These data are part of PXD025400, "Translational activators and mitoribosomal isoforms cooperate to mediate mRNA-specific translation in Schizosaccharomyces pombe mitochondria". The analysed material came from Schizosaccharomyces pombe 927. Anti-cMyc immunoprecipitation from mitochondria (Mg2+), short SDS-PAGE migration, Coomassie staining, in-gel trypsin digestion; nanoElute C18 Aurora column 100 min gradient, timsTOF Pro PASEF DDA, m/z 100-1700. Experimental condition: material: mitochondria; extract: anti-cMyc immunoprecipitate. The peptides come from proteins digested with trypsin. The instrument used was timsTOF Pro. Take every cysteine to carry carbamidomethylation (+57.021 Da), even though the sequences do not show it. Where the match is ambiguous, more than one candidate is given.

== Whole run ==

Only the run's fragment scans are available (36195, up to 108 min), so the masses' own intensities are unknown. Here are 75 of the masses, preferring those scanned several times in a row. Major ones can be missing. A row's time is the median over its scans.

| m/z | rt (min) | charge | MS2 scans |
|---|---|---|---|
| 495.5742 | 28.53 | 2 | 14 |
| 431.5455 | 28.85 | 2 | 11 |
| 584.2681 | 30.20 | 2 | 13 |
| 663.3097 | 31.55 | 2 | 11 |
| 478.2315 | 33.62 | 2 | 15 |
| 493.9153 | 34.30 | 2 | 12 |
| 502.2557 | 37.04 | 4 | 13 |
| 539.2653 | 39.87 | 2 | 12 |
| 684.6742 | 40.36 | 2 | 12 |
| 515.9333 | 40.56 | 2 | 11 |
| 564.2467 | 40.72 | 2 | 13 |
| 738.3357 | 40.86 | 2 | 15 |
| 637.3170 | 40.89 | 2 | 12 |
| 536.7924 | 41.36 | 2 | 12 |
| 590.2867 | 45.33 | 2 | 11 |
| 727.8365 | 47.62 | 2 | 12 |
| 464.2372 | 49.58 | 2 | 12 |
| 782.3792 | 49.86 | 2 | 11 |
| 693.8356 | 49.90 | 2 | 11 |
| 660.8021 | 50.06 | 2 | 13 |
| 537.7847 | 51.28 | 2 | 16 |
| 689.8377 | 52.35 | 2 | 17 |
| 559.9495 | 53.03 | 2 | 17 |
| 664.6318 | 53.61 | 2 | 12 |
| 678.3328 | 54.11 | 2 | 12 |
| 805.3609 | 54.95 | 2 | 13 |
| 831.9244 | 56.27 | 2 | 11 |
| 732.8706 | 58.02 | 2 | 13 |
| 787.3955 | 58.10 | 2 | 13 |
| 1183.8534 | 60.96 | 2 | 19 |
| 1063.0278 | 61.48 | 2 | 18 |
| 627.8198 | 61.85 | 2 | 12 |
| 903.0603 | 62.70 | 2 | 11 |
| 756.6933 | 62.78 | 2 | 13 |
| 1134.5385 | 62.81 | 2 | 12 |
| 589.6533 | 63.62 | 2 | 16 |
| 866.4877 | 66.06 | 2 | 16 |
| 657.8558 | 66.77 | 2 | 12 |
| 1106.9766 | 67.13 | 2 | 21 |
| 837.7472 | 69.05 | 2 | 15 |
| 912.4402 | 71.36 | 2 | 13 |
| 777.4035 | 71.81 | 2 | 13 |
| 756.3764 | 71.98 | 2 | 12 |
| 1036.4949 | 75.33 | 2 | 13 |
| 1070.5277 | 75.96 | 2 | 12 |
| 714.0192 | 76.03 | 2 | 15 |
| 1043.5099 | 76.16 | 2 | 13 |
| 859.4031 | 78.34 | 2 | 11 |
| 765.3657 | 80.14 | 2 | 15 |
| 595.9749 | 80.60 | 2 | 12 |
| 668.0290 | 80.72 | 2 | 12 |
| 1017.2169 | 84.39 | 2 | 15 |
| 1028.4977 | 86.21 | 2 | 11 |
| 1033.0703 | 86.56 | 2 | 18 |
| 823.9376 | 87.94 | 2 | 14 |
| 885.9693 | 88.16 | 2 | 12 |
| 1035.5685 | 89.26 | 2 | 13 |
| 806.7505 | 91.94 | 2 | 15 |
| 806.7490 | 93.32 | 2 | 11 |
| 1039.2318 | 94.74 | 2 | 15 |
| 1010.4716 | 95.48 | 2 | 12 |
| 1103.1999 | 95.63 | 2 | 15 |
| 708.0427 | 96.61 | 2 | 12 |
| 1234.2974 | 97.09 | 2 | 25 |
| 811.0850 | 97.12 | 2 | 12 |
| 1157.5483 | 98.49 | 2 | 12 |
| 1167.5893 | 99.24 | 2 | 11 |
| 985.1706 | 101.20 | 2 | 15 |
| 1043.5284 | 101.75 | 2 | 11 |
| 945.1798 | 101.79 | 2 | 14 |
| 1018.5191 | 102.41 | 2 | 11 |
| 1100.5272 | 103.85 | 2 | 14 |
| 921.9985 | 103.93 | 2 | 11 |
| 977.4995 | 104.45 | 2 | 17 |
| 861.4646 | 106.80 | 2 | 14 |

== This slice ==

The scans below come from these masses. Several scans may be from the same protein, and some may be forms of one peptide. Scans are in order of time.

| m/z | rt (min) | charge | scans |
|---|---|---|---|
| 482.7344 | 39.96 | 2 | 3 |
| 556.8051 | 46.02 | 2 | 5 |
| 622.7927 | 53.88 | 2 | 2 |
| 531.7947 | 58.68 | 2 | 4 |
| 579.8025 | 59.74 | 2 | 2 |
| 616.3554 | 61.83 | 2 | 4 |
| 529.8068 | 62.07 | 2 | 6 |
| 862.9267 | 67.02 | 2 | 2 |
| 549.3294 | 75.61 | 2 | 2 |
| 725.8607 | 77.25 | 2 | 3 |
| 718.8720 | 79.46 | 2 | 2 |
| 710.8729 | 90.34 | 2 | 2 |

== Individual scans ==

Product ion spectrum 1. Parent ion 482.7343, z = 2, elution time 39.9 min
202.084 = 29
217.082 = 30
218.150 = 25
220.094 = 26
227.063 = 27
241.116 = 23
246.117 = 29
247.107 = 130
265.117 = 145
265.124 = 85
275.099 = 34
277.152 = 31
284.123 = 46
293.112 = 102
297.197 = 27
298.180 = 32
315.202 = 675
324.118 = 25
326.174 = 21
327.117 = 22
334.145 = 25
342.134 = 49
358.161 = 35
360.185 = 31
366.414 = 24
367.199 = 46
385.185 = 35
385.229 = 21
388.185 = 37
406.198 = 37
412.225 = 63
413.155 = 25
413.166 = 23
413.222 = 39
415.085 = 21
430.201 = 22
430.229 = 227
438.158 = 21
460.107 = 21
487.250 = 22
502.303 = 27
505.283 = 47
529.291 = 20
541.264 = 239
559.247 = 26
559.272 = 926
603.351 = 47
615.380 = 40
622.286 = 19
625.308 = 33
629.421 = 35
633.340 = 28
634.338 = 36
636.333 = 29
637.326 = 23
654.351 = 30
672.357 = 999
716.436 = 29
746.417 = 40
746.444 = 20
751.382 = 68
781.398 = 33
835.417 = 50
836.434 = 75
Proposed peptide: EYIEDPAK
Confidence: 99%
Protein: Probable dihydrolipoyllysine-residue succinyltransferase component of 2-oxoglutarate dehydrogenase complex, mitochondrial (kgd2, O94681)
Fragment matches:
218.150	y2
265.117	a2
275.099	b2-H2O
277.152	internal YI
284.123	internal DPA
293.112	b2
298.180	y3-NH3
315.202	y3
358.161	internal IED
388.185	b3-H2O
406.198	b3
412.225	y4-H2O
413.166	internal EDPA
430.229	y4
541.264	y5-H2O
559.272	y5
654.351	y6-H2O
672.357	y6
835.417	y7

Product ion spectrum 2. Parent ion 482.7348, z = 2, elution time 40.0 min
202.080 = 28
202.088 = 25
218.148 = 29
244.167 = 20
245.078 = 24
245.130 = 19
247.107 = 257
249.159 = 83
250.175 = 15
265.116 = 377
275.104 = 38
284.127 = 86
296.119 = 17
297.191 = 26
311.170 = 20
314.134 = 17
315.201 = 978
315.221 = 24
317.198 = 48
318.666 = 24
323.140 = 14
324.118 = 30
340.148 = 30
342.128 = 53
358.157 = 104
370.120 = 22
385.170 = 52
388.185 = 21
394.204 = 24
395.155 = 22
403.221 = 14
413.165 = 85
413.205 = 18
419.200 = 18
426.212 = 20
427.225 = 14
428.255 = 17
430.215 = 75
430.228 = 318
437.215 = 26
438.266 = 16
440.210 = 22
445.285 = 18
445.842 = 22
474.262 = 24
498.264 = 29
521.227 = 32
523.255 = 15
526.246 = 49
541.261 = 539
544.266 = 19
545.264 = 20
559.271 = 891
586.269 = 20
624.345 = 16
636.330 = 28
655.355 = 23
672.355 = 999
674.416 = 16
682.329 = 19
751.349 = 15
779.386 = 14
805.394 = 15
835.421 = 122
Same precursor as scan 1 and at about the same time. Recurring here: that scan's y2, y3, y4, y5, y6 and y7.
Proposed peptide: EYIEDPAK
Confidence: 99%
Protein: Probable dihydrolipoyllysine-residue succinyltransferase component of 2-oxoglutarate dehydrogenase complex, mitochondrial (kgd2, O94681)
Fragment matches:
218.148	y2
245.078	internal ED
265.116	a2
275.104	b2-H2O
297.191	y3-H2O
315.201	y3
324.118	internal EDP-H2O
340.148	internal IED-H2O
342.128	internal EDP
358.157	internal IED
388.185	b3-H2O
413.165	internal EDPA
413.205	y4-NH3
430.228	y4
521.227	internal YIED
541.261	y5-H2O
559.271	y5
672.355	y6
835.421	y7

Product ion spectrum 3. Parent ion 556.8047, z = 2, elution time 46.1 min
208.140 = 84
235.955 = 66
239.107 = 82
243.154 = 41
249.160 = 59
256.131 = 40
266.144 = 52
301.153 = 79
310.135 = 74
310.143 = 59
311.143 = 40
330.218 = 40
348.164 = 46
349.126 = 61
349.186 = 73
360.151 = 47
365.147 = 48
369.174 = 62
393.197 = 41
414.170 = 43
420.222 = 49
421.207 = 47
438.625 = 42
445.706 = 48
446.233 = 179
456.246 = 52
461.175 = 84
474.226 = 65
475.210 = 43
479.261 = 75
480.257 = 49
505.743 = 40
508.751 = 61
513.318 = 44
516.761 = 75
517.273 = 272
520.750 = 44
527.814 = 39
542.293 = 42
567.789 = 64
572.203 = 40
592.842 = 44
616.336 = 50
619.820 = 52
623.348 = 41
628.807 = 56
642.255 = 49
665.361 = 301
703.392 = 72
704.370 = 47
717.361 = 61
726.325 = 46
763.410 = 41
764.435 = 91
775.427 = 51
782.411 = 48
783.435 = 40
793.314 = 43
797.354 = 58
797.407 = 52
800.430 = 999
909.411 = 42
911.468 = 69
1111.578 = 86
Proposed peptide: LAQPSVAVGDR
Confidence: 90%
Protein: 10 kDa heat shock protein, mitochondrial (hsp10, O59804)
Fragment matches:
446.233	y4
479.261	b5-H2O
517.273	y5
616.336	y6
782.411	y8-H2O
800.430	y8
911.468	y9-NH3

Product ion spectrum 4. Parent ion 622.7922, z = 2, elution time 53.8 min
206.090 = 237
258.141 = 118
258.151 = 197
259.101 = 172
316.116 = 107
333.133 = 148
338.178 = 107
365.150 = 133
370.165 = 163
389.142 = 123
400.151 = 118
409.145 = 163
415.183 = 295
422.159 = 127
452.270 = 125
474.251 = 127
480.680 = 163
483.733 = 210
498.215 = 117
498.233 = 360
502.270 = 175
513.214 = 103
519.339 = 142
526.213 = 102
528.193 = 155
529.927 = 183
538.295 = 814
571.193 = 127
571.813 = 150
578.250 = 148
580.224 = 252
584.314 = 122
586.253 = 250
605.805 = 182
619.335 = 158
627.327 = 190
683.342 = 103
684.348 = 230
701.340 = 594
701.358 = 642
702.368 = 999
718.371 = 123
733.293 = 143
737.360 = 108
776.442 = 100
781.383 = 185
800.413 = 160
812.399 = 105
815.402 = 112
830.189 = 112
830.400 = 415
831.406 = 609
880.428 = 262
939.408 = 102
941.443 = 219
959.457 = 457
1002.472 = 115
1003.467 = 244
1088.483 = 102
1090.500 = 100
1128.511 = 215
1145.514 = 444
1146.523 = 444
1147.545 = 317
Proposed peptide: VGEEEYSLYR
Confidence: 99%
Protein: 10 kDa heat shock protein, mitochondrial (hsp10, O59804)
Fragment matches:
258.141	a3
338.178	y2
415.183	b4
526.213	b5-H2O
538.295	y4
683.342	y5-H2O
684.348	y5-NH3
701.358	y5
812.399	y6-H2O
830.400	y6
941.443	y7-H2O
959.457	y7
1088.483	y8
1145.514	y9
1146.523	y9 13C

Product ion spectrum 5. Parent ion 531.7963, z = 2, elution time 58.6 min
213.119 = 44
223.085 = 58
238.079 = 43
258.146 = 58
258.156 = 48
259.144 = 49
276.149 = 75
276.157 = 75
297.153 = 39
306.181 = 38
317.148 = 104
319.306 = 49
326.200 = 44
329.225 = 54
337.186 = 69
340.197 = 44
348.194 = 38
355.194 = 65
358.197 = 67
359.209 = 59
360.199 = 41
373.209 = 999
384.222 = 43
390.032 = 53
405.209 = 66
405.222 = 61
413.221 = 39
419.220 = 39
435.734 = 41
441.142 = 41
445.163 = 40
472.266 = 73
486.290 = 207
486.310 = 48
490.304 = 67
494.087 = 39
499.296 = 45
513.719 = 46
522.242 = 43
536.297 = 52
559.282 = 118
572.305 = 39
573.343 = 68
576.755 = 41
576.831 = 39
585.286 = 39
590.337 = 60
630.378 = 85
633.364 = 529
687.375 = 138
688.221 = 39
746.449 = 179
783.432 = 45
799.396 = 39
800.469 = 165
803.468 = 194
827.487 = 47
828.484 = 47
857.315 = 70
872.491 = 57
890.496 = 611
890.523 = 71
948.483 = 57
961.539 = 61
Proposed peptide: TASGIFLPEK
Confidence: 99%
Protein: 10 kDa heat shock protein, mitochondrial (hsp10, O59804)
Fragment matches:
258.146	y2-H2O
276.157	y2
317.148	b4
355.194	y3-H2O
373.209	y3
472.266	y9-H2O++
486.290	y4
559.282	b6-H2O
633.364	y5
746.449	y6
803.468	y7
872.491	y8-H2O
890.496	y8
961.539	y9

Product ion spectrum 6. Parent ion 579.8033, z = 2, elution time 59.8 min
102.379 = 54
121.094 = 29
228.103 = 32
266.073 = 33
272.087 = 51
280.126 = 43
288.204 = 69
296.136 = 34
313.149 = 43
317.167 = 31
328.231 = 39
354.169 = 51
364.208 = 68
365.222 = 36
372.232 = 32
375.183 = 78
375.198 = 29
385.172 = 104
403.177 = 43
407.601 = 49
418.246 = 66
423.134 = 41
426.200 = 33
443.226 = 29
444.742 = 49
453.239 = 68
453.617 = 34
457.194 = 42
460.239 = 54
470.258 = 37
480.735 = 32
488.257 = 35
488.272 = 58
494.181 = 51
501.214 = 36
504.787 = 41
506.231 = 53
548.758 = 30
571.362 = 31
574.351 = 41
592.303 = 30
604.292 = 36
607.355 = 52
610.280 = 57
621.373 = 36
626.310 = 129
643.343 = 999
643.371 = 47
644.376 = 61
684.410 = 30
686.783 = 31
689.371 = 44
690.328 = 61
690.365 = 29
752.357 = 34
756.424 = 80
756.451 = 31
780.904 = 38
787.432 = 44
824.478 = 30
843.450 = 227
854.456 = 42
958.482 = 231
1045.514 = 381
Proposed peptide: ISDSLPEELR
Confidence: 99%
Protein: Nuclear cap-binding protein subunit 1 (cbc1, O14253)
Fragment matches:
288.204	y2
385.172	b4-H2O
403.177	b4
626.310	y5-NH3
643.343	y5
756.424	y6
843.450	y7
958.482	y8
1045.514	y9

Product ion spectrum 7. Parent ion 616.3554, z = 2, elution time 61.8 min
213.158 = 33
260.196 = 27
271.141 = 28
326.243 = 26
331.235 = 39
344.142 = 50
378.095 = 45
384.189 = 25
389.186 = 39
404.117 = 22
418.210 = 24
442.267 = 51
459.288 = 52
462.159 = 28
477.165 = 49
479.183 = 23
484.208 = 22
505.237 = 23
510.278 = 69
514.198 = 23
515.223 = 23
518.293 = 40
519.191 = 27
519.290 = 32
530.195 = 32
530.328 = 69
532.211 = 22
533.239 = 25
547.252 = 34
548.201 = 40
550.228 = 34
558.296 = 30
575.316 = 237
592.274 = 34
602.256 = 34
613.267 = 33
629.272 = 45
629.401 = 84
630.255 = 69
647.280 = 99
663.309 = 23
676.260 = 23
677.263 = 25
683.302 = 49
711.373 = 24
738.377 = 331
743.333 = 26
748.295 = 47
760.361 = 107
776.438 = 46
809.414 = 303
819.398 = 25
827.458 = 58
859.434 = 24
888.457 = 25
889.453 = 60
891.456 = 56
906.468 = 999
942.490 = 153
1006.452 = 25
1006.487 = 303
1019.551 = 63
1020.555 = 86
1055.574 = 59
Proposed peptide: VLLPAYGGSNIK
Confidence: 99%
Protein: 10 kDa heat shock protein, mitochondrial (hsp10, O59804)
Fragment matches:
213.158	b2
260.196	y2
326.243	b3
510.278	y10++
518.293	y5
575.316	y6
738.377	y7
809.414	y8
888.457	y9-H2O
906.468	y9
1019.551	y10
Looks chimeric with: LIDDM[Oxidation]VAQAIK, charge 2, m/z 616.83; its peaks: y3 331.235, y5 530.328, y6 629.401, y8 891.456, y9 1006.487

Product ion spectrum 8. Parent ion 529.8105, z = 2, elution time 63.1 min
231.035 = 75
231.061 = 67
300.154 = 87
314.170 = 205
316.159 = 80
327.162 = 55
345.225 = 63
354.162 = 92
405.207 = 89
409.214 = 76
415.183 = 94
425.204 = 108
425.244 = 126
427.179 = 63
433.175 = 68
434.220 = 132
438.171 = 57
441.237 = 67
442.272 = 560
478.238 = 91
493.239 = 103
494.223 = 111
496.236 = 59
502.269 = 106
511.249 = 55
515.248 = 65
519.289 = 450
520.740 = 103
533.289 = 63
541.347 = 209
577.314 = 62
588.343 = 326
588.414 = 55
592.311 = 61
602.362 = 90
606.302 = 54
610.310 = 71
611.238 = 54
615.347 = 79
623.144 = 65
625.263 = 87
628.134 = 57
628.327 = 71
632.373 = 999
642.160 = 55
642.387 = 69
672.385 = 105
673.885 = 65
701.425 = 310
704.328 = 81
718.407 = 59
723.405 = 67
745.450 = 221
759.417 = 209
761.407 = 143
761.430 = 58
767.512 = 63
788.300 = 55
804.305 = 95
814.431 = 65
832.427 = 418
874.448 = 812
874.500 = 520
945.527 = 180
Proposed peptide: LAEILSSGIR
Confidence: 99%
Protein: Protein sds23/moc1 (sds23, Q09826)
Fragment matches:
314.170	b3
345.225	y3
519.289	y5
615.347	y6-NH3
632.373	y6
745.450	y7
874.500	y8
945.527	y9
Looks chimeric with: AIDSMVPIGR, charge 2, m/z 529.78; its peaks: b3 300.154, y5 541.347, y6 672.385, y7 759.417, y8 874.448

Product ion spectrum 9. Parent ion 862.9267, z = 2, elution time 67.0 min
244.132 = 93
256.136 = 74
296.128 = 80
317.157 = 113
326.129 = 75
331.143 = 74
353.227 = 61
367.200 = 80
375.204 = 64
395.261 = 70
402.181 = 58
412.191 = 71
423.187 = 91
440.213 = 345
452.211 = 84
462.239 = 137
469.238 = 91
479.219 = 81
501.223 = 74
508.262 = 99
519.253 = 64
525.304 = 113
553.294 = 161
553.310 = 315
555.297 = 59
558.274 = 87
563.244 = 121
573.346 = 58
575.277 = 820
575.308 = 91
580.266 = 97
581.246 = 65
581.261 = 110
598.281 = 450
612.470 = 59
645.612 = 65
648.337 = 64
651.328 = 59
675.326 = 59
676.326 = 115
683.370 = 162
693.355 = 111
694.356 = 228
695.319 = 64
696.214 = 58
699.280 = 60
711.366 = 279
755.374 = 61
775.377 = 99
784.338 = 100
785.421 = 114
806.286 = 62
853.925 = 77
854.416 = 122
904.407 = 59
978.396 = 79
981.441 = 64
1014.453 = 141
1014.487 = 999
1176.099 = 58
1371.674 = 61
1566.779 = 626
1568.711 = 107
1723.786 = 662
Proposed peptide: GTPVNELPNLDPSESR
Confidence: 90%
Protein: Nuclear cap-binding protein subunit 1 (cbc1, O14253)
Fragment matches:
440.213	internal PVNE
452.211	b5-NH3
469.238	b5
553.294	internal PVNEL
575.277	y5
580.266	b6-H2O
581.261	b6-NH3
598.281	b6
683.370	a7
693.355	b7-H2O
711.366	b7
775.377	y14-NH3++
853.925	precursor-H2O++
854.416	precursor-NH3++
1014.487	y9
1566.779	y14

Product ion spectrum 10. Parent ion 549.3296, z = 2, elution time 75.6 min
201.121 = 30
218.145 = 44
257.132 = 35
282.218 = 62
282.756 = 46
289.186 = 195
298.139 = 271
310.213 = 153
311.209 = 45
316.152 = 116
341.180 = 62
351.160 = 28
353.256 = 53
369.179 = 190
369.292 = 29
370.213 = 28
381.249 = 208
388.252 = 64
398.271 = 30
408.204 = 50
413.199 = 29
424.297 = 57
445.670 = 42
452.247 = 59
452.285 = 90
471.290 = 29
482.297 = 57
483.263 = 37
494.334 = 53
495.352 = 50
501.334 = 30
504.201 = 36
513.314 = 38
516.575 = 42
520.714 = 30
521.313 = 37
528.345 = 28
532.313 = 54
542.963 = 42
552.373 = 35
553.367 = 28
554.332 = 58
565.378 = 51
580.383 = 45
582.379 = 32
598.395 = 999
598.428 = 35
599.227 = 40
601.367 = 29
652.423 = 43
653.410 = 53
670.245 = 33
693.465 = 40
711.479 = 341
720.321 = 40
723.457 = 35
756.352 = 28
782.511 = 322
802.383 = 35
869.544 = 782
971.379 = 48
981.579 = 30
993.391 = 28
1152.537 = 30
Proposed peptide: DLSALPIVAAK
Confidence: 99%
Protein: Protein sds23/moc1 (sds23, Q09826)
Fragment matches:
201.121	a2
289.186	y3
298.139	b3-H2O
310.213	internal PIV
316.152	b3
369.179	b4-H2O
381.249	internal PIVA
388.252	y4
452.285	internal PIVAA
501.334	y5
598.395	y6
711.479	y7
782.511	y8
869.544	y9

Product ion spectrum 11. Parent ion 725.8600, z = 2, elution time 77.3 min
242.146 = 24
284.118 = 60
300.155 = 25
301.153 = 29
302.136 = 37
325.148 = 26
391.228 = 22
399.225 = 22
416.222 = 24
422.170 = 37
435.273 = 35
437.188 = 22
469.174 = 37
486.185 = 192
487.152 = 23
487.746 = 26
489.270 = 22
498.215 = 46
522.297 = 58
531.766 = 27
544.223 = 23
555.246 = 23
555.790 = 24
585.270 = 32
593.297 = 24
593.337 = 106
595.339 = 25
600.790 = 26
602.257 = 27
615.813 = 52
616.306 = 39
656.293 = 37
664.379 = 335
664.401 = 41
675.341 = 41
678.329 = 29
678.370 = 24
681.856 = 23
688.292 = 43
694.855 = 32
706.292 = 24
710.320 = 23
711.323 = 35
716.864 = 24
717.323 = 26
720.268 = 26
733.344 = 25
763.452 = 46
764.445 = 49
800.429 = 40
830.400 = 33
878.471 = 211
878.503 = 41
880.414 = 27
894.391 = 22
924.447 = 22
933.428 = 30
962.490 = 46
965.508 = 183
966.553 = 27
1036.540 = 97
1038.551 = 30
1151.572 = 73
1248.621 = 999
Proposed peptide: TTPDASDVAASIFR
Confidence: 99%
Protein: Nuclear cap-binding protein subunit 1 (cbc1, O14253)
Fragment matches:
300.155	b3
302.136	internal SDV
435.273	y3
486.185	internal PDASD
522.297	y4
555.246	b6-H2O
593.337	y5
615.813	y12-H2O++
616.306	y12-NH3++
664.379	y6
675.341	y13++
688.292	b7
716.864	precursor-H2O++
763.452	y7
878.471	y8
965.508	y9
1036.540	y10
1151.572	y11
1248.621	y12

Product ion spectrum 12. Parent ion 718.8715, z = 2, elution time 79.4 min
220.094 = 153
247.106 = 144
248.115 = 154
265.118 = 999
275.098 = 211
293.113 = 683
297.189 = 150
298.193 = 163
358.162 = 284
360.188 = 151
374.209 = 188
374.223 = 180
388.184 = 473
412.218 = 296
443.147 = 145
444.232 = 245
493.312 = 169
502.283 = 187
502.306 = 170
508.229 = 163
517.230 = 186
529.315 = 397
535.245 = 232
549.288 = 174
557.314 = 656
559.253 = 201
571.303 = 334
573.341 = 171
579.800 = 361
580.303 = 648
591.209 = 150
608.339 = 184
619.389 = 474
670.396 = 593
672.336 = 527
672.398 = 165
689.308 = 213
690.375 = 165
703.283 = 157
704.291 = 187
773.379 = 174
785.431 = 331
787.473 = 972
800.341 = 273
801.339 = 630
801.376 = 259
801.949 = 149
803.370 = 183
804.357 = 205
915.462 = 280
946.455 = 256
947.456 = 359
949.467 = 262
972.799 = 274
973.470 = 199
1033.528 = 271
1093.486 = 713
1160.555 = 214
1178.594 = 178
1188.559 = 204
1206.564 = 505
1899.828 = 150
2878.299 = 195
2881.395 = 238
Proposed peptide: EYIEDPAKM[Oxidation]LLV
Confidence: 99%
Protein: Probable dihydrolipoyllysine-residue succinyltransferase component of 2-oxoglutarate dehydrogenase complex, mitochondrial (kgd2, O94681)
Fragment matches:
265.118	a2
275.098	b2-H2O
293.113	b2
297.189	internal PAK
358.162	internal IED
374.209	internal M[Oxidation]LL
388.184	b3-H2O
412.218	internal DPAK
502.306	internal KM[Oxidation]LL
517.230	b4-H2O
535.245	b4
557.314	internal PAKM[Oxidation]L
619.389	y5
670.396	internal PAKM[Oxidation]LL
787.473	y7
800.341	b7-H2O
946.455	b8
1093.486	b9
1188.559	b10-H2O
1206.564	b10

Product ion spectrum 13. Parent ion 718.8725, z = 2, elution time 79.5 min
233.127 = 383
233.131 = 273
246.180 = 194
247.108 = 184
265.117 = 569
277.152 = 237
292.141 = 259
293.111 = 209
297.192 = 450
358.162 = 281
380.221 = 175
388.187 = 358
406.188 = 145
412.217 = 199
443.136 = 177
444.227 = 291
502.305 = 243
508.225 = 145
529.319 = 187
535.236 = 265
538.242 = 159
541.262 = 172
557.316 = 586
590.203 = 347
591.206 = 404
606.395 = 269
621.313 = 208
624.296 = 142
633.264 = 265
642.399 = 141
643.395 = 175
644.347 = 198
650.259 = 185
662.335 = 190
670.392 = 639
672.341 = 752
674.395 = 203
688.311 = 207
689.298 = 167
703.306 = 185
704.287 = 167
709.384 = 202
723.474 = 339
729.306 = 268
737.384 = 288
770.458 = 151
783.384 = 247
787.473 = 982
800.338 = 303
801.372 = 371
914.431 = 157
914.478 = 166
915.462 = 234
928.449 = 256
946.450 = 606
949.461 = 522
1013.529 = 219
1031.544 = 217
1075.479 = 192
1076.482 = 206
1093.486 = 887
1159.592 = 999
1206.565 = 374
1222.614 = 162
Same precursor as scan 12 and at about the same time. Shared peaks include that scan's b2, b4, b8, b9, b10 and y7.
Proposed peptide: EYIEDPAKM[Oxidation]LLV
Confidence: 99%
Protein: Probable dihydrolipoyllysine-residue succinyltransferase component of 2-oxoglutarate dehydrogenase complex, mitochondrial (kgd2, O94681)
Fragment matches:
265.117	a2
293.111	b2
297.192	internal PAK
358.162	internal IED
388.187	b3-H2O
412.217	internal DPAK
444.227	internal PAKM[Oxidation]
502.305	internal KM[Oxidation]LL
535.236	b4
538.242	b9-H2O++
650.259	b5
670.392	internal PAKM[Oxidation]LL
723.474	y7-CH4SO
729.306	b6-H2O
770.458	y7-NH3
787.473	y7
800.338	b7-H2O
928.449	b8-H2O
946.450	b8
1013.529	y9-H2O
1031.544	y9
1075.479	b9-H2O
1076.482	b9-H2O 13C
1093.486	b9
1206.565	b10

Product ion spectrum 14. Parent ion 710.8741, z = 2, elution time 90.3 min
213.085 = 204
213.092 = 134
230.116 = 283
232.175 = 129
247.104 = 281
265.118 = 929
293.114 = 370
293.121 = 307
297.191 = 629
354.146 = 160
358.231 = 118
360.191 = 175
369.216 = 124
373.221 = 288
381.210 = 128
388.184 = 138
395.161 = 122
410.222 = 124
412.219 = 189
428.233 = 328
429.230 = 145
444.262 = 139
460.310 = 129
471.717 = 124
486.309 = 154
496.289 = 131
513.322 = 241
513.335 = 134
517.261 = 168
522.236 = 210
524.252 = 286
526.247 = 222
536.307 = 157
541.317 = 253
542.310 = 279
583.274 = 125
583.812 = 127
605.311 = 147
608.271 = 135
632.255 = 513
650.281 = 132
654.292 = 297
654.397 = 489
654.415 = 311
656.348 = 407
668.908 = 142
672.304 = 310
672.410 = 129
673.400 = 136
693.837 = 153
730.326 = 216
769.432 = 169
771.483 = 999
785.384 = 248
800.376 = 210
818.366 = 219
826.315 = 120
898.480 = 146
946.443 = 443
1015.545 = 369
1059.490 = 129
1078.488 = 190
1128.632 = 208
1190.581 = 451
Compared with scan 12, the neutral mass is about 15.99 Da lighter. Shared peaks include that scan's b2 and b8. Shifted by that mass: that scan's b10 to 1190.581, y7 to 771.483.
Proposed peptide: EYIEDPAKMLLV
Confidence: 99%
Protein: Probable dihydrolipoyllysine-residue succinyltransferase component of 2-oxoglutarate dehydrogenase complex, mitochondrial (kgd2, O94681)
Fragment matches:
265.118	a2
293.114	b2
297.191	internal PAK
388.184	b3-H2O
412.219	internal DPAK
428.233	internal PAKM
444.262	internal AKML
486.309	internal KMLL
541.317	internal PAKML
632.255	b5-H2O
654.397	internal PAKMLL
771.483	y7
818.366	b7
946.443	b8
1015.545	y9
1059.490	b9-H2O
1128.632	y10
1190.581	b10

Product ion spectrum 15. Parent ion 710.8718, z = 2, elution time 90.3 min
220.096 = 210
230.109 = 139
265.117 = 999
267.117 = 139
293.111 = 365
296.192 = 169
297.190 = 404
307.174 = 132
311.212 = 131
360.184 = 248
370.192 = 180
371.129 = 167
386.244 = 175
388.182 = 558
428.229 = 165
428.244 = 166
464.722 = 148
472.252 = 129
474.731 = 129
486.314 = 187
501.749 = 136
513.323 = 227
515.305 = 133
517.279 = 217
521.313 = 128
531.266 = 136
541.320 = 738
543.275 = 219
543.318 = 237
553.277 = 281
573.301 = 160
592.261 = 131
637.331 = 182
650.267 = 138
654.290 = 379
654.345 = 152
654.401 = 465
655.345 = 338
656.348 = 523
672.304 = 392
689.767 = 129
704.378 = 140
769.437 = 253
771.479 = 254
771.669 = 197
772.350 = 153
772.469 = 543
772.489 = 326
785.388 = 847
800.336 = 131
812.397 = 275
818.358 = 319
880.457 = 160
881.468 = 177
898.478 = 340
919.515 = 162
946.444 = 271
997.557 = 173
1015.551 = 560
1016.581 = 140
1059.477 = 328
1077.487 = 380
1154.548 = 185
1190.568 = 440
The same precursor as scan 14 and at about the same time. The peaks in common include that scan's b2, b7, b8, b10, y7 and y9.
Proposed peptide: EYIEDPAKMLLV
Confidence: 99%
Protein: Probable dihydrolipoyllysine-residue succinyltransferase component of 2-oxoglutarate dehydrogenase complex, mitochondrial (kgd2, O94681)
Fragment matches:
265.117	a2
293.111	b2
297.190	internal PAK
386.244	y7++
388.182	b3-H2O
428.229	internal PAKM
464.722	b8-H2O++
486.314	internal KMLL
541.320	internal PAKML
650.267	b5
654.401	internal PAKMLL
771.479	y7
800.336	b7-H2O
818.358	b7
946.444	b8
997.557	y9-H2O
1015.551	y9
1059.477	b9-H2O
1077.487	b9
1190.568	b10

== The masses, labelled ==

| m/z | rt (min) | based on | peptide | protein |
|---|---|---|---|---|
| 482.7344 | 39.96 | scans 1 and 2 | EYIEDPAK | kgd2 |
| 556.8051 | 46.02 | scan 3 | LAQPSVAVGDR | hsp10 |
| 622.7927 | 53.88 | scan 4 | VGEEEYSLYR | hsp10 |
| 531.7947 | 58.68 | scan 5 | TASGIFLPEK | hsp10 |
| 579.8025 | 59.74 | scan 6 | ISDSLPEELR | cbc1 |
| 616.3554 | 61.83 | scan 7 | VLLPAYGGSNIK | hsp10 |
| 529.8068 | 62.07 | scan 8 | LAEILSSGIR | sds23 |
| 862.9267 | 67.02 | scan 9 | GTPVNELPNLDPSESR | cbc1 |
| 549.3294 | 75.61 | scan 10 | DLSALPIVAAK | sds23 |
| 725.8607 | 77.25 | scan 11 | TTPDASDVAASIFR | cbc1 |
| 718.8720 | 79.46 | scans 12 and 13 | EYIEDPAKM[Oxidation]LLV | kgd2 |
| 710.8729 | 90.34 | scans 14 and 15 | EYIEDPAKMLLV | kgd2 |

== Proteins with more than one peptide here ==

- Scans 1, 2, 12, 13, 14 and 15: 2 peptides of Probable dihydrolipoyllysine-residue succinyltransferase component of 2-oxoglutarate dehydrogenase complex, mitochondrial (kgd2, O94681). These scans cover residues 441-452 of its 452 residues.
- Scans 3, 4, 5 and 7: 4 peptides of 10 kDa heat shock protein, mitochondrial (hsp10, O59804). These scans cover residues 29-38 and 62-94 of its 104 residues.
- Scans 6, 9 and 11: 3 peptides of Nuclear cap-binding protein subunit 1 (cbc1, O14253). These scans cover residues 307-320, 357-372 and 493-502 of its 780 residues.
- Scans 8 and 10: 2 peptides of Protein sds23/moc1 (sds23, Q09826). These scans cover residues 75-85 and 157-166 of its 408 residues.